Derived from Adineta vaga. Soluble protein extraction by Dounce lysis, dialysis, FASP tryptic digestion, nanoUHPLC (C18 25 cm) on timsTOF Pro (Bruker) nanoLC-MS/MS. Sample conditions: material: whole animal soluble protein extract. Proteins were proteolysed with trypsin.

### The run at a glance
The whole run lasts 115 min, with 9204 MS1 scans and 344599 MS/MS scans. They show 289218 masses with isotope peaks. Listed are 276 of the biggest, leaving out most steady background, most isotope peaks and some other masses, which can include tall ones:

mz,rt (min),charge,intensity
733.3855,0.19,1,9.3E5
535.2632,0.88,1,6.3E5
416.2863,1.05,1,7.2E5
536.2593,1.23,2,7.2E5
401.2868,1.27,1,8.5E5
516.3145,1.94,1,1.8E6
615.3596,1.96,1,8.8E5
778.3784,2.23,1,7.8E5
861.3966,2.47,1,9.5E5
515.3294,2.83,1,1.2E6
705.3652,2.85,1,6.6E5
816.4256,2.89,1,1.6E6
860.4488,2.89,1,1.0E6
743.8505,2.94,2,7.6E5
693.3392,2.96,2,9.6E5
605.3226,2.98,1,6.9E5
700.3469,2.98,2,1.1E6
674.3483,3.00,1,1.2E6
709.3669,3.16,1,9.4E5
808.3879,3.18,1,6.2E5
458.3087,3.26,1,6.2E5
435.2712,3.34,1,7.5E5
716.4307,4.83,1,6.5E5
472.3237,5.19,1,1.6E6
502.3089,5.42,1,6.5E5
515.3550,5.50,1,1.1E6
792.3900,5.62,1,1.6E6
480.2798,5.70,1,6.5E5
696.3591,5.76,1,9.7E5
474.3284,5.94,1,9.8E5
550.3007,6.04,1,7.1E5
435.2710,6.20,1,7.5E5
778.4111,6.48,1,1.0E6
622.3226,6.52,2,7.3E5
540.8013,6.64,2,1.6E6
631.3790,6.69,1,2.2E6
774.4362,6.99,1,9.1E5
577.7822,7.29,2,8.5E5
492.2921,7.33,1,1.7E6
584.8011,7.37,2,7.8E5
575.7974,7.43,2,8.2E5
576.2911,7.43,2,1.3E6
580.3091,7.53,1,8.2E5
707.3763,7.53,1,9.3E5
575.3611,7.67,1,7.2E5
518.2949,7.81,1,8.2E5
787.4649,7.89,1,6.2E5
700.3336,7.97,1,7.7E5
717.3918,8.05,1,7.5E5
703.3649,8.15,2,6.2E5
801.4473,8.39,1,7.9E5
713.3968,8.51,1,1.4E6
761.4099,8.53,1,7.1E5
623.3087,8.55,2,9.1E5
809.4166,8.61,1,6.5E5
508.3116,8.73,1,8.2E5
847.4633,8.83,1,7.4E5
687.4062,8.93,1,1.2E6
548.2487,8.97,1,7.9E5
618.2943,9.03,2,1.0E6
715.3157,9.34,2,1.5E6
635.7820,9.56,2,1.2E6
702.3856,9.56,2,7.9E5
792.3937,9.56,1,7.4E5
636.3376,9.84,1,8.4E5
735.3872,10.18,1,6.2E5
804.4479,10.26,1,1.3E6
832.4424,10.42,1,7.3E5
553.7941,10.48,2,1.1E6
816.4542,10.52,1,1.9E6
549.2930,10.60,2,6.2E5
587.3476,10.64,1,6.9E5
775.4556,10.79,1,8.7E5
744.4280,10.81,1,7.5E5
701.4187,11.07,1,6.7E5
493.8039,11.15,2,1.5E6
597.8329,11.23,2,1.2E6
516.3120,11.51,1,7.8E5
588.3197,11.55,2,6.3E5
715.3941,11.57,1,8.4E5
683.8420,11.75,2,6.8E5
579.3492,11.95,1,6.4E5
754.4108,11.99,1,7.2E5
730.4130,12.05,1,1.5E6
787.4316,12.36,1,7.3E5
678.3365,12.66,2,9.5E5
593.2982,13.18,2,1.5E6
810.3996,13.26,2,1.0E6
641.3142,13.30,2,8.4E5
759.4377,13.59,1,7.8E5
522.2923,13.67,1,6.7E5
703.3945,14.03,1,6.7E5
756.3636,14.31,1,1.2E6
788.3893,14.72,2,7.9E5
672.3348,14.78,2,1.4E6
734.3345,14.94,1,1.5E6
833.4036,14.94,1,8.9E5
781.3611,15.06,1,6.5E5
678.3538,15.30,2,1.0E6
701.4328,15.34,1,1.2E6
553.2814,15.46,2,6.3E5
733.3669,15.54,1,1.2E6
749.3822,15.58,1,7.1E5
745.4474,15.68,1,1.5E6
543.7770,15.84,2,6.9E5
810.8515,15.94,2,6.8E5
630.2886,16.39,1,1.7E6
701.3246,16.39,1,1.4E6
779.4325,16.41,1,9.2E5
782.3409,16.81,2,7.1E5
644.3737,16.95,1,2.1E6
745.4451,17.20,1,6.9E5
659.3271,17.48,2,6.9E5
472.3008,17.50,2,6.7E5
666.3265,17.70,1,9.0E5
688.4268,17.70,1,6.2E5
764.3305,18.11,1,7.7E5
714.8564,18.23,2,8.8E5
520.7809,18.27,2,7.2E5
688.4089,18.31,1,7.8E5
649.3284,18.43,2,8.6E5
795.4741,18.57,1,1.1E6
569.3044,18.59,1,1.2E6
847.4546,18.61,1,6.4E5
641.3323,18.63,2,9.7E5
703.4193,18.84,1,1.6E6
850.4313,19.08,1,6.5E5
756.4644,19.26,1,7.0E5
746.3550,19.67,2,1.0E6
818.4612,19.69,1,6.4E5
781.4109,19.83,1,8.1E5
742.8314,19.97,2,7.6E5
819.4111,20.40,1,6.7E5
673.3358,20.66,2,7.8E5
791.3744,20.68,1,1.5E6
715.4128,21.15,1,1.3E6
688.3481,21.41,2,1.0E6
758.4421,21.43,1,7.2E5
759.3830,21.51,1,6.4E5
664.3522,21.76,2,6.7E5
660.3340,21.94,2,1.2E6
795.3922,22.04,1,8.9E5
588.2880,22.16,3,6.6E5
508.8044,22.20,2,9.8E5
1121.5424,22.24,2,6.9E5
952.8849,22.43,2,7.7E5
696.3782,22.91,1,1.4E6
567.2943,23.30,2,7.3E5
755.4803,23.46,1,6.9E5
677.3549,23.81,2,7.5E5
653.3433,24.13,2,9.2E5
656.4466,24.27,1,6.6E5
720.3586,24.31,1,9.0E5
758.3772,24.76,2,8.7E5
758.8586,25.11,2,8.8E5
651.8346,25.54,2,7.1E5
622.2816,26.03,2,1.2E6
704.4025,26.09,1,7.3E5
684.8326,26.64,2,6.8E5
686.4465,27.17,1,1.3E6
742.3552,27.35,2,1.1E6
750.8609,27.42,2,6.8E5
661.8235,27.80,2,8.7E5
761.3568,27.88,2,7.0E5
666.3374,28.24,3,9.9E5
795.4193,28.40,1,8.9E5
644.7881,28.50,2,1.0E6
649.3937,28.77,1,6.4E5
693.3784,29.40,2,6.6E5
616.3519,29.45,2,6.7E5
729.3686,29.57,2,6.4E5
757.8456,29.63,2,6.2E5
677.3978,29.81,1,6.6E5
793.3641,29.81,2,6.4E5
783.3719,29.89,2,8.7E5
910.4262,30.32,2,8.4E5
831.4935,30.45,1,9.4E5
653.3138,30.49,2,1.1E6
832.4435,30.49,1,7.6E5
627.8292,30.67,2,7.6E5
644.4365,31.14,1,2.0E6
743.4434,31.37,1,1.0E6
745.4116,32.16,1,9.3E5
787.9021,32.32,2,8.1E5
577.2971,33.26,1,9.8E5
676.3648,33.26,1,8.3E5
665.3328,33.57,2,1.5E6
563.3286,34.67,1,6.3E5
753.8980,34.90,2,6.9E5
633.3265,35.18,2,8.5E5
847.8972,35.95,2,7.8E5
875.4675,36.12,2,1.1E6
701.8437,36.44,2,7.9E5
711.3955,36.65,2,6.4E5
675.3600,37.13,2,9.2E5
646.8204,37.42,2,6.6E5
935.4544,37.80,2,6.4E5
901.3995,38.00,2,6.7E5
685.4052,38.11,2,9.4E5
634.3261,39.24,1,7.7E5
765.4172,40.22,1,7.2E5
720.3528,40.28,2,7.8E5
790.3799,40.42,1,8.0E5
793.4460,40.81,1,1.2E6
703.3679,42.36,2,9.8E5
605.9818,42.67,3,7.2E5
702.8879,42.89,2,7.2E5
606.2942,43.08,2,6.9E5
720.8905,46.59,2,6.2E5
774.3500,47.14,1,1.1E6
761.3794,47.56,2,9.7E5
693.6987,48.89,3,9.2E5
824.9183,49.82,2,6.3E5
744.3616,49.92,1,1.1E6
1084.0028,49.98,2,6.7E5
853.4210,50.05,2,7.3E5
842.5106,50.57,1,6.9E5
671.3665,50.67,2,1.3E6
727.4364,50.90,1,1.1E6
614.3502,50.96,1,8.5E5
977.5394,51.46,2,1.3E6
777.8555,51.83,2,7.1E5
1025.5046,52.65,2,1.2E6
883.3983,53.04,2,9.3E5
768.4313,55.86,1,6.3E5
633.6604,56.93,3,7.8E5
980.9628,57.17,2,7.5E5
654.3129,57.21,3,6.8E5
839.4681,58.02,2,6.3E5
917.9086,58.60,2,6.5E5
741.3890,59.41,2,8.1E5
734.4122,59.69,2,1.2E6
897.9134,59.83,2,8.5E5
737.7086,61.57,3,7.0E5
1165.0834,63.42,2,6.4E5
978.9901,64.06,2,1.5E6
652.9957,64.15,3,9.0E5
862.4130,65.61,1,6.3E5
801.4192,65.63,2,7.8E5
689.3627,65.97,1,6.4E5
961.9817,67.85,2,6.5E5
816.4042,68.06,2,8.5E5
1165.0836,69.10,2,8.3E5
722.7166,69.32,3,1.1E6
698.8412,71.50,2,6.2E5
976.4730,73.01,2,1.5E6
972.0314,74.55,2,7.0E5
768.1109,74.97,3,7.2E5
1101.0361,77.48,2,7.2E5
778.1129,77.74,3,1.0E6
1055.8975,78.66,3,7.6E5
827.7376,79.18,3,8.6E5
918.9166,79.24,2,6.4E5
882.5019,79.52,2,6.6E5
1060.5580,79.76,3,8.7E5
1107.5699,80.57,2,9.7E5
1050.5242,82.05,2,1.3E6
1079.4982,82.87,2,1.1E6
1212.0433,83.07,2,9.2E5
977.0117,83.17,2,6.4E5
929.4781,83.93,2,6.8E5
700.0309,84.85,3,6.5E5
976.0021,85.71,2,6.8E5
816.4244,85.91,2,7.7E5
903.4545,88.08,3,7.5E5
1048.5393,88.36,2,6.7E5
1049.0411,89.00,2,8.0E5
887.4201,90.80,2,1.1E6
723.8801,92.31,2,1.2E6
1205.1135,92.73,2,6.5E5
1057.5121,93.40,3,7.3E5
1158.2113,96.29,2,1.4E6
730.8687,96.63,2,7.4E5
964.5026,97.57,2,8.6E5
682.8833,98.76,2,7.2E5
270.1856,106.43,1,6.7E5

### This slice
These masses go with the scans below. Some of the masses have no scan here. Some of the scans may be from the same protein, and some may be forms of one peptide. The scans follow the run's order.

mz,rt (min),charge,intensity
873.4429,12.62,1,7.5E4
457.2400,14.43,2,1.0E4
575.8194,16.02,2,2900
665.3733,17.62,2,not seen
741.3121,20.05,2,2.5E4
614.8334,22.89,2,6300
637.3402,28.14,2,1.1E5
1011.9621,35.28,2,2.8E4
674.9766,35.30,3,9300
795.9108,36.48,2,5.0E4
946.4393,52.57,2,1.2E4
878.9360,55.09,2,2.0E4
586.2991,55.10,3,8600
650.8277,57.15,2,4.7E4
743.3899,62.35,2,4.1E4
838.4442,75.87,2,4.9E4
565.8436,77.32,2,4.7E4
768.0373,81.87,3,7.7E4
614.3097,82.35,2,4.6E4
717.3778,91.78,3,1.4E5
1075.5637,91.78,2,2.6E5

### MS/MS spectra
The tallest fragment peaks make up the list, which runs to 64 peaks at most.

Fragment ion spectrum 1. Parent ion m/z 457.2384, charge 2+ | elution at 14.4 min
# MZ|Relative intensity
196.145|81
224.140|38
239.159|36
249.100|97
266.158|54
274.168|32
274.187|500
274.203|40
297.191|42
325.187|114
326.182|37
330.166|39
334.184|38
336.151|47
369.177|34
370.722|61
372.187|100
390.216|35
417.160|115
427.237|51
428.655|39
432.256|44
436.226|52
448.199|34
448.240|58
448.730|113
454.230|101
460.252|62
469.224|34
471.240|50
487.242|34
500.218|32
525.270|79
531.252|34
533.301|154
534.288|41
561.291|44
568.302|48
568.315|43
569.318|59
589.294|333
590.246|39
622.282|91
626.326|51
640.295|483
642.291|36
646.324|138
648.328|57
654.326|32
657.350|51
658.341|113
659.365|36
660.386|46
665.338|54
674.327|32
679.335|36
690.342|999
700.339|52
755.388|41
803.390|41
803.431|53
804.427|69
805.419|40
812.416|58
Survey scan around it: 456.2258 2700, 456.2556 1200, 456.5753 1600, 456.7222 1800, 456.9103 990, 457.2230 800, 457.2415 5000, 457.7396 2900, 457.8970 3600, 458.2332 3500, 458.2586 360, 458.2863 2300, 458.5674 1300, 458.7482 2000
Best hit: not identified

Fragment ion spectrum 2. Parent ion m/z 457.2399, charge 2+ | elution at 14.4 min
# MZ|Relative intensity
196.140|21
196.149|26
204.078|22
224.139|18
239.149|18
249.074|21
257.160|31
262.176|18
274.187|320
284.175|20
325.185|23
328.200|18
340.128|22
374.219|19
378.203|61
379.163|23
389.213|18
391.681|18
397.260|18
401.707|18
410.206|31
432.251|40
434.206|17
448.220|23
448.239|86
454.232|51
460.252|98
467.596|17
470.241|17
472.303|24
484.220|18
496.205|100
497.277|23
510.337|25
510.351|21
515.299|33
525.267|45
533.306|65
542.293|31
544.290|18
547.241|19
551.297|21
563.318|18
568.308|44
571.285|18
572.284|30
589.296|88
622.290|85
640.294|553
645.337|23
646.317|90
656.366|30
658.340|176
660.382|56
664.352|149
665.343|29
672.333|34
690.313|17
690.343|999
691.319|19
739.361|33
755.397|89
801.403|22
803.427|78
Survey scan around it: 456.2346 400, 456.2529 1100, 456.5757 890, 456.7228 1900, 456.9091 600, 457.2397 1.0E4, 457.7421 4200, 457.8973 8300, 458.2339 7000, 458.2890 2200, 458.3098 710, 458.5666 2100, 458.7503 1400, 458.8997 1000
Best hit: unknown

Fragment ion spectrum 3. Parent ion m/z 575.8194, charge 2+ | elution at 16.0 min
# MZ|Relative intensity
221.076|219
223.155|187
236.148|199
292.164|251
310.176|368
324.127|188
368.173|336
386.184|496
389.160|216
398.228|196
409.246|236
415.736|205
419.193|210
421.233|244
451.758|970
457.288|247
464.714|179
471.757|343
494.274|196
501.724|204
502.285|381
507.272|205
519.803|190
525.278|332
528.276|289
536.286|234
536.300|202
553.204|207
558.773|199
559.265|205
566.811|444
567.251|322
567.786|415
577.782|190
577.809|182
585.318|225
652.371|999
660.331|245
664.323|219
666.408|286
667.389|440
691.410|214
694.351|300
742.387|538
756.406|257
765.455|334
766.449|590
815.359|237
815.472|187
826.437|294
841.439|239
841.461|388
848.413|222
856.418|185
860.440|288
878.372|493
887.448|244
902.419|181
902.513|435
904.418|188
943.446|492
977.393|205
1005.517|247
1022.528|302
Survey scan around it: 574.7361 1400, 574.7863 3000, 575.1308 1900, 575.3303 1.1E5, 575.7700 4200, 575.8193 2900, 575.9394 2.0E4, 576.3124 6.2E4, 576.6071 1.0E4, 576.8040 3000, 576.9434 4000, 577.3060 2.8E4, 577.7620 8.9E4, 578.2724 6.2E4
Best hit: FTHLKDVYK (confidence 0.99)
From: GST C-terminal domain-containing protein (EDS130_LOCUS763, A0A813MRZ0, Adineta ricciae)
Assigned peaks:
y2: 310.176
y3: 409.246
y5: 652.371
y6: 765.455
y7: 902.513
y7++: 451.758
y8++: 502.285
b3: 386.184
b6: 742.387
b7: 841.461
b7++: 421.233
b3-H2O: 368.173
parent-H2O++: 566.811
HLKD internal: 494.274

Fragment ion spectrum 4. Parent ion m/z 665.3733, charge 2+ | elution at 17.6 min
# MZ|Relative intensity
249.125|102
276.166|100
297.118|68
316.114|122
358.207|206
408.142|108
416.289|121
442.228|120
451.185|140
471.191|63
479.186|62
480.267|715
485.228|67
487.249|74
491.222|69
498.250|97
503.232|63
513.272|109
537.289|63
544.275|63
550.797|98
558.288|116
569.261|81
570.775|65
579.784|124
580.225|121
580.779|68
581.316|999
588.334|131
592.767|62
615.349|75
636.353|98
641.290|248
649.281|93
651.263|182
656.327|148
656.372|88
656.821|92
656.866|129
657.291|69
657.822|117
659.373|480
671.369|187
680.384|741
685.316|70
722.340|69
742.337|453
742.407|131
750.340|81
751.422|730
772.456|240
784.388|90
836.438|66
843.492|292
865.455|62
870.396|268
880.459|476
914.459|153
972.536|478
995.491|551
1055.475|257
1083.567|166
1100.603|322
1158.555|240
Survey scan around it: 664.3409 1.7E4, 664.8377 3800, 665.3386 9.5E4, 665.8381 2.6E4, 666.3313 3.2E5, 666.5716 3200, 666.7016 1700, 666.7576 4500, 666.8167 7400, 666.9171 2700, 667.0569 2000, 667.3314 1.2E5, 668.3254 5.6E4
Best hit: TKQEALAGDVVAK (confidence 0.99)
From: Uncharacterized protein (EDS130_LOCUS17942, A0A814L8I3, Adineta ricciae)
Assigned peaks:
y4: 416.289
y6: 588.334
y7: 659.373
y8: 772.456
y9: 843.492
y10: 972.536
y11: 1100.603
y11++: 550.797
b3: 358.207
b4: 487.249
b5: 558.288
b6: 671.369
b7: 742.407
b9: 914.459
y11-NH3: 1083.567
parent-H2O++: 656.372
parent-NH3++: 656.866
QEAL internal: 442.228
Apparently also in the isolation window: TAYDEAVTPAHR (2+), giving b4 451.185, y4 480.267, b5 580.225, y5 581.316, b6 651.263, y6 680.384, y7 751.422, y8 880.459, y9 995.491, y10 1158.555

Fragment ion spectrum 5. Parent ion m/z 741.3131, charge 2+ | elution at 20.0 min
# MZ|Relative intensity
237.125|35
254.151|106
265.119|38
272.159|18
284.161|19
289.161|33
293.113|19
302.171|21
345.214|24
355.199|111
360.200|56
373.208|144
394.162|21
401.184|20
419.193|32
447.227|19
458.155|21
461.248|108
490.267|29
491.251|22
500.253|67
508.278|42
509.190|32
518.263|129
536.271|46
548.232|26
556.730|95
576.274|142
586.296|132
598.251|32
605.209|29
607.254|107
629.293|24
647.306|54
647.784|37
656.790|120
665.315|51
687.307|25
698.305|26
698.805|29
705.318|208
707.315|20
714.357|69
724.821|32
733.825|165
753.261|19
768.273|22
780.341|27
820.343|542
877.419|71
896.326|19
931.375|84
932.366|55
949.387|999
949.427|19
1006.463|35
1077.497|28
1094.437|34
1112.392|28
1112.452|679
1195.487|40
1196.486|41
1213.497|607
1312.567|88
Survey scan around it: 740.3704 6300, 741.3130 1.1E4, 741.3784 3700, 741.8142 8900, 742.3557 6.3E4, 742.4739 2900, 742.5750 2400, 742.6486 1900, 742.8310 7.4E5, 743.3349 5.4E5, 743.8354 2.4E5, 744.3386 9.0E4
Best hit: DDSSAEYQPEANR (confidence 0.90)
From: GST C-terminal domain-containing protein (EDS130_LOCUS763, A0A813MRZ0, Adineta ricciae)
Assigned peaks:
y2: 289.161
y3: 360.200
y5: 586.296
y6: 714.357
y7: 877.419
y8: 1006.463
y9: 1077.497
b6: 605.209
b7: 768.273
b8: 896.326
b5-H2O: 458.155

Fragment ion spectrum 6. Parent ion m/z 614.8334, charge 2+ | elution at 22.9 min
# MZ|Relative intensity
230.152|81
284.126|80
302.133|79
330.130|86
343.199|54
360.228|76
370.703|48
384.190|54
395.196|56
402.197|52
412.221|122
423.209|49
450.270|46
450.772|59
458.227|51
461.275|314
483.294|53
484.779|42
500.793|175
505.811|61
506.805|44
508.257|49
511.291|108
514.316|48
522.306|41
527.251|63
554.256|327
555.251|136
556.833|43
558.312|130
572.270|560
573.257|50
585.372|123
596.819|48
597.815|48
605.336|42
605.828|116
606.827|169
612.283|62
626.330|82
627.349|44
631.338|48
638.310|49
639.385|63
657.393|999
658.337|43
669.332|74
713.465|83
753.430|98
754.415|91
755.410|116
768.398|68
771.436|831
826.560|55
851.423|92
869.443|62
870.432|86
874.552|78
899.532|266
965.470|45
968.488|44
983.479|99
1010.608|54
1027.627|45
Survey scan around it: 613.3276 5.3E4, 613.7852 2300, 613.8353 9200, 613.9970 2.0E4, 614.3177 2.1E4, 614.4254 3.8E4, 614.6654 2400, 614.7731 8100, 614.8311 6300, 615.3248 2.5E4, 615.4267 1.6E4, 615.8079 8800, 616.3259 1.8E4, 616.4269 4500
Best hit: [Acetyl]-ADTKNPVTNVK (confidence 0.99)
From: GST C-terminal domain-containing protein (EDS130_LOCUS763, A0A813MRZ0, Adineta ricciae)
Assigned peaks:
y3: 360.228
y4: 461.275
y6: 657.393
y7: 771.436
y8: 899.532
y8++: 450.270
y9++: 500.793
y10++: 558.312
b3: 330.130
b4: 458.227
b5: 572.270
b6: 669.332
b7: 768.398
b8: 869.443
b9: 983.479
y3-NH3: 343.199
y6-H2O: 639.385
y7-H2O: 753.430
y7-NH3: 754.415
b5-H2O: 554.256
b5-NH3: 555.251
b8-H2O: 851.423
b9-H2O: 965.470
a3: 302.133
parent-H2O++: 605.828
TK internal: 230.152
NPVT internal: 412.221
PVTNV internal: 511.291

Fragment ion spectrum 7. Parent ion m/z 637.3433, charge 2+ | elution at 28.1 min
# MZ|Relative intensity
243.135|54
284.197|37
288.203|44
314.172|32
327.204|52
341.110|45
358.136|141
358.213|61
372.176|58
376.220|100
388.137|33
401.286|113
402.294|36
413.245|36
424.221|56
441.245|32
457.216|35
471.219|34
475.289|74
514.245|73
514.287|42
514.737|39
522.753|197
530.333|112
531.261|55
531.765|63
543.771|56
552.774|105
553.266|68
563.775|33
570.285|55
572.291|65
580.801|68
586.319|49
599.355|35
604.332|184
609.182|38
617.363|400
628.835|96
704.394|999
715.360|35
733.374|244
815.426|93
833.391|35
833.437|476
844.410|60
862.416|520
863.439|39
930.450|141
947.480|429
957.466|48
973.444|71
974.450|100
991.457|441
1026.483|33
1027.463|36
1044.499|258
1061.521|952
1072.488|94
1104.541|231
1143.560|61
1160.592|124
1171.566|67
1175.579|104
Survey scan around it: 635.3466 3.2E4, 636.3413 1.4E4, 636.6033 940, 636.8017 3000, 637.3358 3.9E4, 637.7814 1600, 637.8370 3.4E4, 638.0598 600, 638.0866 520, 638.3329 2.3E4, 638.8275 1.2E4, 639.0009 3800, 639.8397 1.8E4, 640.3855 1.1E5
Best hit: IVNNESSEIIR (confidence 0.99)
From: a variant or close relative of GST C-terminal domain-containing protein (EDS130_LOCUS763, A0A813MRZ0, Adineta ricciae)
Assigned peaks:
y2: 288.203
y3: 401.286
y4: 530.333
y5: 617.363
y6: 704.394
y7: 833.437
y8: 947.480
y9: 1061.521
y9++: 531.261
y10: 1160.592
y10++: 580.801
b3: 327.204
b4: 441.245
b5: 570.285
y5-H2O: 599.355
y7-H2O: 815.426
y8-NH3: 930.450
y9-NH3: 1044.499
y9-NH3++: 522.753
y10-NH3: 1143.560
y10-NH3++: 572.291
b4-NH3: 424.221
b5-NH3: 553.266
parent-NH3++: 628.835
EI internal: 243.135
NNE internal: 358.136
y9++ iso1: 531.765

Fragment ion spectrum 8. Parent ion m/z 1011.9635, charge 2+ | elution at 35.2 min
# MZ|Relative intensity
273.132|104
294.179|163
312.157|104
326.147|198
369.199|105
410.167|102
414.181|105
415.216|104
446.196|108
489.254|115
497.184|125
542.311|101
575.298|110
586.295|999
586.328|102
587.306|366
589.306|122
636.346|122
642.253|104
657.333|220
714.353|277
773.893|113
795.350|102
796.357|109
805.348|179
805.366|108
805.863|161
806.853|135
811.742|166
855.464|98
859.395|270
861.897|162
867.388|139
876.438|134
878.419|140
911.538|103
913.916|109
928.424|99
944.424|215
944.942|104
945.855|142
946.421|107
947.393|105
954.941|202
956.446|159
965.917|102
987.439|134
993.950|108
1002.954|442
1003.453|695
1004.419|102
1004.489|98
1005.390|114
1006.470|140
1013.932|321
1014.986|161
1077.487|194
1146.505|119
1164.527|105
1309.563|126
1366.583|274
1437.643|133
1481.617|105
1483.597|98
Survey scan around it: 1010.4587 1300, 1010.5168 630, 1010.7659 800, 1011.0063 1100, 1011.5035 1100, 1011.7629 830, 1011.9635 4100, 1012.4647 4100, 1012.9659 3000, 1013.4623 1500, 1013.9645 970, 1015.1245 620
Relative to scan 5, this peptide measures about 541.30 Da heavier. Recurring here: that scan's y5, y6, y8 and y9. Moved by the same mass: scan 5's b6 to 1146.505 (b10 here), b7 to 1309.563 (b11 here), b8 to 1437.643 (b12 here).
Best hit: NWIKDDSSAEYQPEANR (confidence 0.99)
From: GST C-terminal domain-containing protein (EDS130_LOCUS763, A0A813MRZ0, Adineta ricciae)
Assigned peaks:
y5: 586.295
y6: 714.353
y8: 1006.470
y9: 1077.487
y10: 1164.527
y12: 1366.583
y13: 1481.617
y14++: 805.366
y15++: 861.897
y16++: 954.941
b4: 542.311
b5: 657.333
b7: 859.395
b8: 946.421
b10: 1146.505
b11: 1309.563
b12: 1437.643
y14-H2O++: 796.357
b8-H2O: 928.424
a2: 273.132
parent-H2O++: 1002.954
parent-NH3++: 1003.453
y14++ iso1: 805.863

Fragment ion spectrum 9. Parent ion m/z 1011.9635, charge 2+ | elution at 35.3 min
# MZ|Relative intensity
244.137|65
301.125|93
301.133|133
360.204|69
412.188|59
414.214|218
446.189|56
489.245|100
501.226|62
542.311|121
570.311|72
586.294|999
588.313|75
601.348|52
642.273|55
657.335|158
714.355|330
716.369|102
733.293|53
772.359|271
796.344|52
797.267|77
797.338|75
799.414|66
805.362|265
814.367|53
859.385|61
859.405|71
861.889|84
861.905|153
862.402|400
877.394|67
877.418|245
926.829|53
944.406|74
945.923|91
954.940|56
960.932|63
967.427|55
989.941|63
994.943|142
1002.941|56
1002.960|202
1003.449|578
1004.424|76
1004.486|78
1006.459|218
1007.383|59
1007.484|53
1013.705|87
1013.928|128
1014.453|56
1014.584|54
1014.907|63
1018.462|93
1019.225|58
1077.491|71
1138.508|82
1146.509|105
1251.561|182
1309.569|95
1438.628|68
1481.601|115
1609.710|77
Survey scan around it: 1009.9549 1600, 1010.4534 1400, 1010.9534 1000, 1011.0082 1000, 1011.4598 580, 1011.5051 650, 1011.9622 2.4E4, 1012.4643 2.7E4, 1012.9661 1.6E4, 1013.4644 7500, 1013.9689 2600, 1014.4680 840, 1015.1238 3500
Same precursor as scan 8 and at about the same time. The peaks in common include scan 8's y5, y6, y8, y9, y13, y14++, y15++ and y16++.
Best hit: NWIKDDSSAEYQPEANR (confidence 0.99)
From: GST C-terminal domain-containing protein (EDS130_LOCUS763, A0A813MRZ0, Adineta ricciae)
Assigned peaks:
y3: 360.204
y4: 489.245
y5: 586.294
y6: 714.355
y7: 877.418
y8: 1006.459
y9: 1077.491
y11: 1251.561
y13: 1481.601
y14: 1609.710
y14++: 805.362
y15++: 861.905
y16++: 954.940
b2: 301.133
b3: 414.214
b4: 542.311
b5: 657.335
b6: 772.359
b7: 859.385
b10: 1146.509
b11: 1309.569
y7-H2O: 859.405
y14-H2O++: 796.344
y16-H2O++: 945.923
parent-H2O++: 1002.960
parent-NH3++: 1003.449
KDDS internal: 446.189

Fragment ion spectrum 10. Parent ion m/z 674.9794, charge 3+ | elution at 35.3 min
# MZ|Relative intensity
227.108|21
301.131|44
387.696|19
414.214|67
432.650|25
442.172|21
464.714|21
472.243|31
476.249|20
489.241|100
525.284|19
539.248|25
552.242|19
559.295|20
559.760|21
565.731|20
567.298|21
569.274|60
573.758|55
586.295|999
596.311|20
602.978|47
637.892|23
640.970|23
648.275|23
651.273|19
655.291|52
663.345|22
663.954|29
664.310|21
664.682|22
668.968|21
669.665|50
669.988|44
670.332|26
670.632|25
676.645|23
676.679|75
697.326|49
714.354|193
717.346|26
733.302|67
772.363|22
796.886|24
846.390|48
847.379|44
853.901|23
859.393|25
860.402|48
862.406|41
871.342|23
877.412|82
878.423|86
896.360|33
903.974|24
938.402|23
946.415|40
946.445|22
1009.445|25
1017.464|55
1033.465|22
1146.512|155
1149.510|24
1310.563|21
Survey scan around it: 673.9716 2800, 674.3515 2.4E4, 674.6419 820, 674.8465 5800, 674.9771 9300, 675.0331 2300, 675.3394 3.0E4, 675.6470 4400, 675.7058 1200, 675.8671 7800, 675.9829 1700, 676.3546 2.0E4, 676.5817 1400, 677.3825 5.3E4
The same neutral mass as scan 8, at another charge and at about the same time. The peaks in common include scan 8's b7, b8, b10, y5 and y6.
Best hit: NWIKDDSSAEYQPEANR (confidence 0.99)
From: GST C-terminal domain-containing protein (EDS130_LOCUS763, A0A813MRZ0, Adineta ricciae)
Assigned peaks:
y4: 489.241
y5: 586.295
y6: 714.354
y7: 877.412
y9++: 539.248
b2: 301.131
b3: 414.214
b6: 772.363
b7: 859.393
b8: 946.415
b9: 1017.464
b10: 1146.512
b10++: 573.758
b11++: 655.291
y5-NH3: 569.274
y6-NH3: 697.326
y7-NH3: 860.402
b4-NH3: 525.284
b8-H2O++: 464.714
parent-H2O+++: 668.968
IKDD internal: 472.243

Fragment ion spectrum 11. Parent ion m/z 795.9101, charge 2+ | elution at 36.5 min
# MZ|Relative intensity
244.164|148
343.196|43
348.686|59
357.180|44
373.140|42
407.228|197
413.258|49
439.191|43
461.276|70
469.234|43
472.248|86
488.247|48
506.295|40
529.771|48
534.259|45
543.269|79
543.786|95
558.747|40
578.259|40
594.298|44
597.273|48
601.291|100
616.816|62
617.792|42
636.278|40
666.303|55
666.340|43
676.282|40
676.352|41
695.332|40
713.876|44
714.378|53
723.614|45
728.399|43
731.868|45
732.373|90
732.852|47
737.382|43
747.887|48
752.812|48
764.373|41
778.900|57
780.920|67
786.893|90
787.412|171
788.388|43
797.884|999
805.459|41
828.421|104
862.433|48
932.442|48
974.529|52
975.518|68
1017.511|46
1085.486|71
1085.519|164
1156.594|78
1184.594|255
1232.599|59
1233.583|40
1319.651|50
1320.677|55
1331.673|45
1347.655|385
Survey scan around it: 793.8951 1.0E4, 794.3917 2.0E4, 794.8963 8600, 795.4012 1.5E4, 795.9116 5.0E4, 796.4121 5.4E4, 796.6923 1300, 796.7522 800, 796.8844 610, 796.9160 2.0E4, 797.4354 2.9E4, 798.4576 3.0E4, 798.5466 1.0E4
Best hit: SRIDELNEQVYPK (confidence 0.95); else SIRDELNEQVYPK (confidence 0.05)
These differ by one swap of neighbours.
From: GST C-terminal domain-containing protein (EDS130_LOCUS763, A0A813MRZ0, Adineta ricciae)
Assigned peaks, assuming the first:
y2: 244.164
y3: 407.228
y4: 506.295
y10++: 617.792
b4: 472.248
b5: 601.291
b6: 714.378
b7: 828.421
b9: 1085.519
b9++: 543.269
b10: 1184.594
b11: 1347.655
b6-H2O++: 348.686
b9-H2O++: 534.259
a10: 1156.594
a11: 1319.651
parent-H2O++: 786.893
QVYP internal: 488.247

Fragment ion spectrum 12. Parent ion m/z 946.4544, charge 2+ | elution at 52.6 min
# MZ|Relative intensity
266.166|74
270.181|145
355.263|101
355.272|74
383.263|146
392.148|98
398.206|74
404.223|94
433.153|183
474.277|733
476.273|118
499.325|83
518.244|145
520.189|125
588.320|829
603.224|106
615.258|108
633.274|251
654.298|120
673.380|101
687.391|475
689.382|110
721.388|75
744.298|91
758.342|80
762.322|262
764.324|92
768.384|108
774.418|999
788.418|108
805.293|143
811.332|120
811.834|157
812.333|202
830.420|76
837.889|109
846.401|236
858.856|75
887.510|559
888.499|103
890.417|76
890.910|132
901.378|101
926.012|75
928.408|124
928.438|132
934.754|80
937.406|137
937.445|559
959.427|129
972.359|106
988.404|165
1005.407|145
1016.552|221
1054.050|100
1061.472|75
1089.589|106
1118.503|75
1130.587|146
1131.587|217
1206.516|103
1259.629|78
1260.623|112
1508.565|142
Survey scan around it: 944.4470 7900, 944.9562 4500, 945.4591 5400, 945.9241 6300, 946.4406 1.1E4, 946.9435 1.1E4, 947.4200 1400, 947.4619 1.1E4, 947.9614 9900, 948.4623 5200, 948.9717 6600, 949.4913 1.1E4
Best hit: LSTTDDENELSVNPMVK (confidence 0.99)
From: Uncharacterized protein (EDS130_LOCUS17942, A0A814L8I3, Adineta ricciae)
Assigned peaks:
y4: 474.277
y5: 588.320
y6: 687.391
y7: 774.418
y8: 887.510
y9: 1016.552
y10: 1130.587
y11: 1259.629
y15++: 846.401
b5: 518.244
b6: 633.274
b7: 762.322
b9: 1005.407
b10: 1118.503
y15-NH3++: 837.889
b6-H2O: 615.258
b7-H2O: 744.298
parent-H2O++: 937.445
SVNP internal: 398.206
y11 iso1: 1260.623

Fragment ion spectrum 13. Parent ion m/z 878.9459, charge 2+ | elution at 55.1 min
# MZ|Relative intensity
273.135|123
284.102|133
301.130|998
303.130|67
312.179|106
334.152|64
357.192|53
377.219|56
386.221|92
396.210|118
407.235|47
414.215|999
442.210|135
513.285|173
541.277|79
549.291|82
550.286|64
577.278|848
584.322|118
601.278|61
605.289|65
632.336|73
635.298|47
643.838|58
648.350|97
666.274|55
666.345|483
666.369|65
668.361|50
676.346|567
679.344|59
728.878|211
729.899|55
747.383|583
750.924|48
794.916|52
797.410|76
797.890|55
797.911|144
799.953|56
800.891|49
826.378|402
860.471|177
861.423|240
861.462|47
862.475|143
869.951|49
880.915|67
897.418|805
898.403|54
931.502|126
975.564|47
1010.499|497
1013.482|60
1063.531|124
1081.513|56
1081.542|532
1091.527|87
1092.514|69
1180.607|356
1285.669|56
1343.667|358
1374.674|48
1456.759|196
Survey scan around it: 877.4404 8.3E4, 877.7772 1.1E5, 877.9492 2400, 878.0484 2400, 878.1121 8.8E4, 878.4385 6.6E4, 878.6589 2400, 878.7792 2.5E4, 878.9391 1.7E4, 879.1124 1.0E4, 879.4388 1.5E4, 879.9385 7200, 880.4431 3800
Best hit: YHIYVALAC[Carbamidomethyl]PWAHR (confidence 0.65); else YHLYVALAC[Carbamidomethyl]PWAHR (confidence 0.35)
The sequence fits with Ile and with Leu.
From: GST C-terminal domain-containing protein (EDS130_LOCUS763, A0A813MRZ0, Adineta ricciae)
Assigned peaks, assuming the first:
y2: 312.179
y5: 666.345
y6: 826.378
y7: 897.418
y8: 1010.499
y9: 1081.542
y9++: 541.277
y10: 1180.607
y11: 1343.667
y12: 1456.759
y12++: 728.878
y13++: 797.410
b2: 301.130
b3: 414.215
b4: 577.278
b5: 676.346
b6: 747.383
b7: 860.471
b8: 931.502
b9: 1091.527
b11: 1374.674
b3-H2O: 396.210
a2: 273.135
a3: 386.221
a5: 648.350
parent-H2O++: 869.951
LAC[Carbamidomethyl]P internal: 442.210
HIYV internal: 513.285
y13++ iso1: 797.911

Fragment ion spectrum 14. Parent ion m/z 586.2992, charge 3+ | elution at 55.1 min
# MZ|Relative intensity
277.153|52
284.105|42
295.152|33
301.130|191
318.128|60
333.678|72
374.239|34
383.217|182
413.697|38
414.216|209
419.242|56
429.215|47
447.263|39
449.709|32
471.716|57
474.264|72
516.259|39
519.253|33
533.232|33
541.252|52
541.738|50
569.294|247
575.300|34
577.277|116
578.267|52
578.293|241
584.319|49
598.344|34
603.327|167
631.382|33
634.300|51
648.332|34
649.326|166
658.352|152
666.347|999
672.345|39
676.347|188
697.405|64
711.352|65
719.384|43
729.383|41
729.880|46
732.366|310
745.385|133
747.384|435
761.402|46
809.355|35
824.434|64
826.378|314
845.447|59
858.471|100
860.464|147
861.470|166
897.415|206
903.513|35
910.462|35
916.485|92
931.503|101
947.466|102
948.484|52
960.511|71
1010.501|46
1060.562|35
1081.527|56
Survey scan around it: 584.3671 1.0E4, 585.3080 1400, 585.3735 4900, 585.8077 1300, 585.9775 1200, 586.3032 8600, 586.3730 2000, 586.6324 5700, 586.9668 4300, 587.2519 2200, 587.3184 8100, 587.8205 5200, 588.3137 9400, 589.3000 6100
Best hit: YHIYVALAC[Carbamidomethyl]PWAHR (confidence 0.65); else YHLYVALAC[Carbamidomethyl]PWAHR (confidence 0.35)
The sequence fits with Ile and with Leu.
From: GST C-terminal domain-containing protein (EDS130_LOCUS763, A0A813MRZ0, Adineta ricciae)
Assigned peaks, assuming the first:
y3: 383.217
y4: 569.294
y5: 666.347
y5++: 333.678
y6: 826.378
y6++: 413.697
y7: 897.415
y8: 1010.501
y9: 1081.527
y11++: 672.345
b2: 301.130
b3: 414.216
b4: 577.277
b5: 676.347
b6: 747.384
b7: 860.464
b8: 931.503
y2-NH3: 295.152
y5-NH3: 649.326
y6-NH3: 809.355
a6: 719.384
a8: 903.513
IY internal: 277.153
IYVA internal: 447.263

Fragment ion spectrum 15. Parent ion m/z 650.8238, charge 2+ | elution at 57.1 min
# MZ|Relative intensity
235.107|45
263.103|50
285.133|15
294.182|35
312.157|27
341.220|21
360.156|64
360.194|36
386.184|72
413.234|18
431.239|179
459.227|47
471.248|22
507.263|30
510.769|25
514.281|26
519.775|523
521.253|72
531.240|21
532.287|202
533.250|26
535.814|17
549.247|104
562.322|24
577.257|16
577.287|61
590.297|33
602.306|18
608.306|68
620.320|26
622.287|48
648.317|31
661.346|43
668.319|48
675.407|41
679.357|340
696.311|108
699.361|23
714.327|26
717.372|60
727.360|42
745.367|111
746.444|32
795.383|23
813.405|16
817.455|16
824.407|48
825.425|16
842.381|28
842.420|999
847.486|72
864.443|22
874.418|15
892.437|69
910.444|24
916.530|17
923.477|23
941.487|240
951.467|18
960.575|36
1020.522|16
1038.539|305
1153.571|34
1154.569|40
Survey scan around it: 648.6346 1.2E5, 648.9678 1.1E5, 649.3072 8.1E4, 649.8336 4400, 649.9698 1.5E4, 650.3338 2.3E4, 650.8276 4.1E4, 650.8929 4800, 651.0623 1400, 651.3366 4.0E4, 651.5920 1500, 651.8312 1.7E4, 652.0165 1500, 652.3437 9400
Best hit: FDPVYFTHFK (confidence 0.99)
From: GST C-terminal domain-containing protein (EDS130_LOCUS763, A0A813MRZ0, Adineta ricciae)
Assigned peaks:
y2: 294.182
y3: 431.239
y4: 532.287
y5: 679.357
y6: 842.420
y7: 941.487
y7++: 471.248
y8: 1038.539
y8++: 519.775
y9: 1153.571
y9++: 577.287
b2: 263.103
b3: 360.156
b4: 459.227
b5: 622.287
y4-H2O: 514.281
y5-H2O: 661.346
y6-H2O: 824.407
y7-H2O: 923.477
y8-H2O: 1020.522
y8-H2O++: 510.769
a2: 235.107
HF internal: 285.133
DPV internal: 312.157
PVY internal: 360.194
FTH internal: 386.184
PVYF internal: 507.263
FTHF internal: 533.250
YFTH internal: 549.247
PVYFT internal: 608.306
PVYFTH internal: 745.367
y9 iso1: 1154.569

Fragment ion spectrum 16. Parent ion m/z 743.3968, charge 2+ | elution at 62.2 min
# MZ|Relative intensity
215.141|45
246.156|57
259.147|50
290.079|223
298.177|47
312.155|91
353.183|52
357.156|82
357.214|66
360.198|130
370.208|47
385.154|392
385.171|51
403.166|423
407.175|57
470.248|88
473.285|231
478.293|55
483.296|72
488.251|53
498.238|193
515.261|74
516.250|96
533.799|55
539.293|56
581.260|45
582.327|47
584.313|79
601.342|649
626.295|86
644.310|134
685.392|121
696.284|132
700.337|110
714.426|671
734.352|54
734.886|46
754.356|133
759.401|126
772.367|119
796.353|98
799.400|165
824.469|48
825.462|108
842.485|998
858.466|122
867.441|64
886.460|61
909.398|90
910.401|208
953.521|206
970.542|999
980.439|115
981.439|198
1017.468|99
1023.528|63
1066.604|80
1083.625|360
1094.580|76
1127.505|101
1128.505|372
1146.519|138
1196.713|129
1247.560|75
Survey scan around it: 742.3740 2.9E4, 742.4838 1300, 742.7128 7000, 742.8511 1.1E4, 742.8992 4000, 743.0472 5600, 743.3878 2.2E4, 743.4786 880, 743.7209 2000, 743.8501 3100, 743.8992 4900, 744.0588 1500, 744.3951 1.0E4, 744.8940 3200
Best hit: EC[Carbamidomethyl]LLQQLQINAR (confidence 0.99)
From: Uncharacterized protein (EDS130_LOCUS17942, A0A814L8I3, Adineta ricciae)
Assigned peaks:
y2: 246.156
y3: 360.198
y4: 473.285
y5: 601.342
y6: 714.426
y7: 842.485
y8: 970.542
y9: 1083.625
y10: 1196.713
b2: 290.079
b3: 403.166
b4: 516.250
b5: 644.310
b6: 772.367
y5-NH3: 584.313
y7-NH3: 825.462
y8-NH3: 953.521
y9-NH3: 1066.604
y9-NH3++: 533.799
b3-H2O: 385.154
b4-H2O: 498.238
b5-H2O: 626.295
b6-H2O: 754.356
b7-H2O: 867.441
a4: 488.251
parent-NH3++: 734.886
LQQ internal: 370.208
LLQQ internal: 483.296

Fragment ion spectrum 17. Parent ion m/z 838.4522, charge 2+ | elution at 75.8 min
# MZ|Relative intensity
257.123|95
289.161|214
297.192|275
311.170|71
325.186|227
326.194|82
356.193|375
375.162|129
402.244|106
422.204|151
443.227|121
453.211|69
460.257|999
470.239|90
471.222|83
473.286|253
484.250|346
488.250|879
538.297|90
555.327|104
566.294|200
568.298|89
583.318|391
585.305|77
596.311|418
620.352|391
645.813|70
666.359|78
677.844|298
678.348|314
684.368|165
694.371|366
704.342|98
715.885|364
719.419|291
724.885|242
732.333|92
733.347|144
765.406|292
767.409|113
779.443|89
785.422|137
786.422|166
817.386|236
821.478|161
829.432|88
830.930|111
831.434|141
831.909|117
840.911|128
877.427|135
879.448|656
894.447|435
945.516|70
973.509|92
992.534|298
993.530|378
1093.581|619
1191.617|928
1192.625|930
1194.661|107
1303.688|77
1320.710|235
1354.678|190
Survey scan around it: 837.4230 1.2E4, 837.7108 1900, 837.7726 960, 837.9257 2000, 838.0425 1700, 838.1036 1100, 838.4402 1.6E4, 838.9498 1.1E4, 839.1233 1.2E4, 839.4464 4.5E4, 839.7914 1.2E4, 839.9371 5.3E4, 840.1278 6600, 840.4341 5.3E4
Best hit: NLQQVTLC[Carbamidomethyl]VFALNR (confidence 0.99)
From: Calponin-homology (CH) domain-containing protein (BJG266_LOCUS8466, A0A814XUX9, Adineta steineri)
Assigned peaks:
y2: 289.161
y3: 402.244
y4: 473.286
y5: 620.352
y6: 719.419
y7: 879.448
y8: 992.534
y9: 1093.581
y11: 1320.710
y12++: 724.885
b3: 356.193
b4: 484.250
b5: 583.318
b6: 684.368
y11-NH3: 1303.688
y12-H2O++: 715.885
b5-NH3: 566.294
b6-H2O: 666.359
b7-H2O: 779.443
a5: 555.327
QQ internal: 257.123

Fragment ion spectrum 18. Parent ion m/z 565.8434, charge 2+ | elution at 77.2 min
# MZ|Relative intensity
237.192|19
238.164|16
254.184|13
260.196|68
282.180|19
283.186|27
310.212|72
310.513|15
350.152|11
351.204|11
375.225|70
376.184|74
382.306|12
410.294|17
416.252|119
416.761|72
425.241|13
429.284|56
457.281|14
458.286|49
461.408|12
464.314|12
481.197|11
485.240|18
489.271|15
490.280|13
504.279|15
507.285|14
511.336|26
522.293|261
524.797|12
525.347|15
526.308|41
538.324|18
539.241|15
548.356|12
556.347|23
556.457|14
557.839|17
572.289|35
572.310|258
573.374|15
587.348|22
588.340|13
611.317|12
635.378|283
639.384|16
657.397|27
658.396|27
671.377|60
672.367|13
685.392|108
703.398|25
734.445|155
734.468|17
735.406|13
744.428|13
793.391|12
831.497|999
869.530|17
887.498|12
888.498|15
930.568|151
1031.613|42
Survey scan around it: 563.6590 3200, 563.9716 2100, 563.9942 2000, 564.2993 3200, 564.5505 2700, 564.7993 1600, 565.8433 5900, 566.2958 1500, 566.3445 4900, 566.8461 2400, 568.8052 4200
Best hit: VTVPVLFDLK (confidence 0.99)
From: GST C-terminal domain-containing protein (EDS130_LOCUS763, A0A813MRZ0, Adineta ricciae)
Assigned peaks:
y2: 260.196
y3: 375.225
y4: 522.293
y5: 635.378
y6: 734.445
y7: 831.497
y7++: 416.252
y8: 930.568
y9: 1031.613
y4-H2O: 504.279
b3-H2O: 282.180
PVL internal: 310.212
LFD internal: 376.184
PVLF internal: 457.281
LFDL internal: 489.271
PVLFD internal: 572.310
PVLFDL internal: 685.392

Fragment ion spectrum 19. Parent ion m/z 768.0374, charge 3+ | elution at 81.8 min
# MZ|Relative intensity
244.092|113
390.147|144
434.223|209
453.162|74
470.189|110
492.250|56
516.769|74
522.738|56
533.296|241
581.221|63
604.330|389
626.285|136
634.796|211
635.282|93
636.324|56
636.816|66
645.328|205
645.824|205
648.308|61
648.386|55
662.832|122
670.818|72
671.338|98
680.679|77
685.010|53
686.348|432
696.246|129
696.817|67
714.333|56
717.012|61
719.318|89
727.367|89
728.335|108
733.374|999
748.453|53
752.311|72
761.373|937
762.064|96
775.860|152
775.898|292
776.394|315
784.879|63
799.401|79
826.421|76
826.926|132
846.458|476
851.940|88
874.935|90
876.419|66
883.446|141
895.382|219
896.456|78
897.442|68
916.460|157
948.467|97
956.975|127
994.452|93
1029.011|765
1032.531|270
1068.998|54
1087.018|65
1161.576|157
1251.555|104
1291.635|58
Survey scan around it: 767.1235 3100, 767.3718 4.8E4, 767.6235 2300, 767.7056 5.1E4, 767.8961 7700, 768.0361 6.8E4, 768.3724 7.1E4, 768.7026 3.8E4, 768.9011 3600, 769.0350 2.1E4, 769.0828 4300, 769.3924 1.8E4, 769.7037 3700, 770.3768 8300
Best hit: QDPEQQKASQEWIEAVTGEK with an M+1 precursor (confidence 0.90)
From: Calponin-homology (CH) domain-containing protein (JYZ213_LOCUS26269, A0A814VNS0, Adineta steineri)
Assigned peaks:
y4: 434.223
y5: 533.296
y6: 604.330
y7: 733.374
y8: 846.458
y9: 1032.531
y9++: 516.769
y10: 1161.576
y11++: 645.328
y16++: 916.460
y19++: 1087.018
b2: 244.092
b4: 470.189
b11++: 635.282
b12++: 728.335
b13++: 784.879
y11-H2O++: 636.324
y11-NH3++: 636.816
b4-NH3: 453.162
b5-NH3: 581.221
b9-H2O: 994.452
b11-H2O: 1251.555
b11-H2O++: 626.285
b12-H2O++: 719.318
b13-H2O++: 775.860
b19-H2O++: 1068.998

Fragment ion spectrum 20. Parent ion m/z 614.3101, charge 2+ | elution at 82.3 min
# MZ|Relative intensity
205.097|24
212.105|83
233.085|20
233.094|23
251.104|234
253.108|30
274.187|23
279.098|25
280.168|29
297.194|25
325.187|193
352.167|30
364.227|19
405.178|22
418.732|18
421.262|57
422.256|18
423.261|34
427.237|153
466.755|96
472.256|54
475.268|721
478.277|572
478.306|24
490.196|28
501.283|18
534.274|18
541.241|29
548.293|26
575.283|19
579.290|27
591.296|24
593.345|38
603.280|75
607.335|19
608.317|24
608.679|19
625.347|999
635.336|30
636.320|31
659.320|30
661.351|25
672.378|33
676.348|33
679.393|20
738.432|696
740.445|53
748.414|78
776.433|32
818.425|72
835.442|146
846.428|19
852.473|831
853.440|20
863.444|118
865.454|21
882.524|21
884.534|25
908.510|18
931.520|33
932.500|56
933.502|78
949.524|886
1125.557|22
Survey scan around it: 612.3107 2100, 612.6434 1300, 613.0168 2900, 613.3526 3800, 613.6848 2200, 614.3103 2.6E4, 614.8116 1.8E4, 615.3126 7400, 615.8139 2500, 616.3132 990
Best hit: DYPNLFGFVR (confidence 0.99)
From: GST C-terminal domain-containing protein (EDS130_LOCUS763, A0A813MRZ0, Adineta ricciae)
Assigned peaks:
y2: 274.187
y3: 421.262
y4: 478.277
y5: 625.347
y6: 738.432
y7: 852.473
y8: 949.524
y8++: 475.268
b2: 279.098
b4: 490.196
b5: 603.280
y5-NH3: 608.317
y7-NH3: 835.442
y8-NH3: 932.500
y8-NH3++: 466.755
y9-NH3++: 548.293
a2: 251.104
a5: 575.283
FG internal: 205.097
PN internal: 212.105
PNL internal: 325.187
FGF internal: 352.167
PNLF internal: 472.256
PNLFGF internal: 676.348

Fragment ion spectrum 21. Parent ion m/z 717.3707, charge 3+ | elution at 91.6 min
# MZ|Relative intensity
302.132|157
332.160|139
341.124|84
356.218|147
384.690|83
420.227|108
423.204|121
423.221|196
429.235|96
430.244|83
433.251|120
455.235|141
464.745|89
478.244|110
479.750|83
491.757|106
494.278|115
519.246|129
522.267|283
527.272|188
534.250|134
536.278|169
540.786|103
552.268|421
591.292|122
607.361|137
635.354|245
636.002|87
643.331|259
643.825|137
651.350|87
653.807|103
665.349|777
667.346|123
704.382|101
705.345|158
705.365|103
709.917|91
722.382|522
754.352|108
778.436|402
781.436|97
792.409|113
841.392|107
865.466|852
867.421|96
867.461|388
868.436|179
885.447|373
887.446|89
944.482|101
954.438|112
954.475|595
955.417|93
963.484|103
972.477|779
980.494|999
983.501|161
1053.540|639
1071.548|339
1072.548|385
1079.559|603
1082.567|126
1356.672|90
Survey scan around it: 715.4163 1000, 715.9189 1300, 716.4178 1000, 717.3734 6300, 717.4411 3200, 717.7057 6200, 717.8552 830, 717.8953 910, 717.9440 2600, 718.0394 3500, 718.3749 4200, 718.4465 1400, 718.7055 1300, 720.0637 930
Best hit: GLDHVISYSVVDSLLEFEK (confidence 0.99)
From: GST C-terminal domain-containing protein (EDS130_LOCUS763, A0A813MRZ0, Adineta ricciae)
Assigned peaks:
y3: 423.221
y4: 552.268
y5: 665.349
y6: 778.436
y7: 865.466
y8: 980.494
y9: 1079.559
b4: 423.204
b5: 522.267
b6: 635.354
b7: 722.382
b8: 885.447
b9: 972.477
b10: 1071.548
b10++: 536.278
b12++: 643.331
y4-H2O: 534.250
b7-H2O: 704.382
b9-H2O: 954.475
b10-H2O: 1053.540
b10-H2O++: 527.272
a6: 607.361
a9: 944.482
VDS internal: 302.132
LLE internal: 356.218
DSLL internal: 429.235
LEFE internal: 519.246
b10 iso1: 1072.548

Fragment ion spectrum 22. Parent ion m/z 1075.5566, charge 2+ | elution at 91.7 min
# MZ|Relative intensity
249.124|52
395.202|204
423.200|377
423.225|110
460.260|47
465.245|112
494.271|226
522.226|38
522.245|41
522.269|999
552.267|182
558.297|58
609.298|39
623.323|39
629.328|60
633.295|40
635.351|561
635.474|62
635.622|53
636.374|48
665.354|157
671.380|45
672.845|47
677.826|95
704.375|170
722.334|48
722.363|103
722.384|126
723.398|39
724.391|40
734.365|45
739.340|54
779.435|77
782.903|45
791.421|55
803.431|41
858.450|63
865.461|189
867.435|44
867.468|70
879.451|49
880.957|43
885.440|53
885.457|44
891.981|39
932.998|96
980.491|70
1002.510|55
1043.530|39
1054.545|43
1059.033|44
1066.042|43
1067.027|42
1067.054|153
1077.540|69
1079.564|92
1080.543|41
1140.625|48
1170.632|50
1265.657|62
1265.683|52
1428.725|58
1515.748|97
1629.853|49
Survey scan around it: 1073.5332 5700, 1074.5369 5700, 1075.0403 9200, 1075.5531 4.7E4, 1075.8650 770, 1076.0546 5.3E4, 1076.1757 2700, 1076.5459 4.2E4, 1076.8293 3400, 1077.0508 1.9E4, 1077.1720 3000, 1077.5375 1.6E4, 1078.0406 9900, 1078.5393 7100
The same neutral mass as scan 21, in a different charge state and at about the same time. Recurring here: that scan's b7, b8, y3, y4, y5, y7, y8 and y9.
Best hit: GLDHVISYSVVDSLLEFEK (confidence 0.99)
From: GST C-terminal domain-containing protein (EDS130_LOCUS763, A0A813MRZ0, Adineta ricciae)
Assigned peaks:
y3: 423.225
y4: 552.267
y5: 665.354
y7: 865.461
y8: 980.491
y9: 1079.564
y11: 1265.657
y12: 1428.725
y13: 1515.748
y16++: 932.998
b4: 423.200
b5: 522.269
b6: 635.351
b7: 722.384
b8: 885.440
b11: 1170.632
b18++: 1002.510
b7-H2O: 704.375
b8-H2O: 867.435
b13-H2O++: 677.826
b14-H2O++: 734.365
a4: 395.202
a5: 494.271
parent-NH3++: 1067.054
LDHV internal: 465.245

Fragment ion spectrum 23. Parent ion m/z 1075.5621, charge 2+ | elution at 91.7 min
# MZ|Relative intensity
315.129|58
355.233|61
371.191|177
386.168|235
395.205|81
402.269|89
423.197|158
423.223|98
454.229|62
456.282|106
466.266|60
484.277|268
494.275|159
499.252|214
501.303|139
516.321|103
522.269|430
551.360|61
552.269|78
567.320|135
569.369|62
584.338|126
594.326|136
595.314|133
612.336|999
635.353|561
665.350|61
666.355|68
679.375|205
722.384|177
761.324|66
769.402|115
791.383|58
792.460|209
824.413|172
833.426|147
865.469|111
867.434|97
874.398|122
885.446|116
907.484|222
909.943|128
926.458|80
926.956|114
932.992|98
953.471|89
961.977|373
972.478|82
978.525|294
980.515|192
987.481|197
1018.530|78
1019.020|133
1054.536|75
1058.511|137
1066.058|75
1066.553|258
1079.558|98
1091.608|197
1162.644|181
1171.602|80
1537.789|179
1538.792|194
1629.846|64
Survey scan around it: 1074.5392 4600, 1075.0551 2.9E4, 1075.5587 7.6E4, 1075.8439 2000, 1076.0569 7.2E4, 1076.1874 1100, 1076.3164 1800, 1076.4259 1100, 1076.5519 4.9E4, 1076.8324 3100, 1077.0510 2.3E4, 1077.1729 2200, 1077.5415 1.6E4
Same precursor as scan 22 and at about the same time. Shared peaks include that scan's b7, b8, y3, y4, y5, y7, y9 and y16++.
Best hit: GLDHVISYSVVDSLLEFEK (confidence 0.98)
From: GST C-terminal domain-containing protein (EDS130_LOCUS763, A0A813MRZ0, Adineta ricciae)
Assigned peaks:
y3: 423.223
y4: 552.269
y5: 665.350
y7: 865.469
y9: 1079.558
y16++: 932.992
b4: 423.197
b5: 522.269
b6: 635.353
b7: 722.384
b8: 885.446
b9: 972.478
b8-H2O: 867.434
a4: 395.205
a5: 494.275
parent-H2O++: 1066.553
Apparently also in the isolation window: ILAGEQPDYALADLYNAIAK (2+), giving b4 355.233, y4 402.269, b5 484.277, b6 612.336, y6 679.375, y7 792.460, b8 824.413, y8 907.484, y9 978.525, b9 987.481, b10 1058.511, y10 1091.608, y11 1162.644, b11 1171.602, y14 1537.789

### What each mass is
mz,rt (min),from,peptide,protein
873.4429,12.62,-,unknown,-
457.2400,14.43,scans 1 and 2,unknown,-
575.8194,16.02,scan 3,FTHLKDVYK,GST C-terminal domain-containing protein (A0A813MRZ0)
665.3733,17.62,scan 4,TKQEALAGDVVAK,Uncharacterized protein (A0A814L8I3)
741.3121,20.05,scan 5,DDSSAEYQPEANR,GST C-terminal domain-containing protein (A0A813MRZ0)
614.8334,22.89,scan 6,[Acetyl]-ADTKNPVTNVK,GST C-terminal domain-containing protein (A0A813MRZ0)
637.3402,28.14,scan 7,IVNNESSEIIR,a variant or close relative of GST C-terminal domain-containing protein (A0A813MRZ0)
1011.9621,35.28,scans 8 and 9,NWIKDDSSAEYQPEANR,GST C-terminal domain-containing protein (A0A813MRZ0)
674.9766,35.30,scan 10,NWIKDDSSAEYQPEANR,GST C-terminal domain-containing protein (A0A813MRZ0)
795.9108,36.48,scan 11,SRIDELNEQVYPK,GST C-terminal domain-containing protein (A0A813MRZ0)
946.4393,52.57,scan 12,LSTTDDENELSVNPMVK,Uncharacterized protein (A0A814L8I3)
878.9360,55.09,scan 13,YHIYVALAC[Carbamidomethyl]PWAHR (I or L uncertain),GST C-terminal domain-containing protein (A0A813MRZ0)
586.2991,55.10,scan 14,YHIYVALAC[Carbamidomethyl]PWAHR (I or L uncertain),GST C-terminal domain-containing protein (A0A813MRZ0)
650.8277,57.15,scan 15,FDPVYFTHFK,GST C-terminal domain-containing protein (A0A813MRZ0)
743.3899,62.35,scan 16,EC[Carbamidomethyl]LLQQLQINAR,Uncharacterized protein (A0A814L8I3)
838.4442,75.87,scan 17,NLQQVTLC[Carbamidomethyl]VFALNR,Calponin-homology (CH) domain-containing protein (A0A814XUX9)
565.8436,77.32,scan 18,VTVPVLFDLK,GST C-terminal domain-containing protein (A0A813MRZ0)
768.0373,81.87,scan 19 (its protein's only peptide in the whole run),QDPEQQKASQEWIEAVTGEK with an M+1 precursor,Calponin-homology (CH) domain-containing protein (A0A814VNS0) (rests on one peptide)
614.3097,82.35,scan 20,DYPNLFGFVR,GST C-terminal domain-containing protein (A0A813MRZ0)
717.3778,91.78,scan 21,GLDHVISYSVVDSLLEFEK,GST C-terminal domain-containing protein (A0A813MRZ0)
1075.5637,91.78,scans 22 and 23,GLDHVISYSVVDSLLEFEK,GST C-terminal domain-containing protein (A0A813MRZ0)

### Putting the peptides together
- Scans 3, 5, 6, 7, 8, 9, 10, 11, 13, 14, 15, 18, 20, 21, 22 and 23: 11 peptides of GST C-terminal domain-containing protein (EDS130_LOCUS763, A0A813MRZ0, Adineta ricciae) or of its close relatives.
- Scans 4, 12 and 16: 3 peptides of Uncharacterized protein (EDS130_LOCUS17942, A0A814L8I3, Adineta ricciae). These scans cover residues 533-544, 577-589 and 741-757 of its 1418 residues.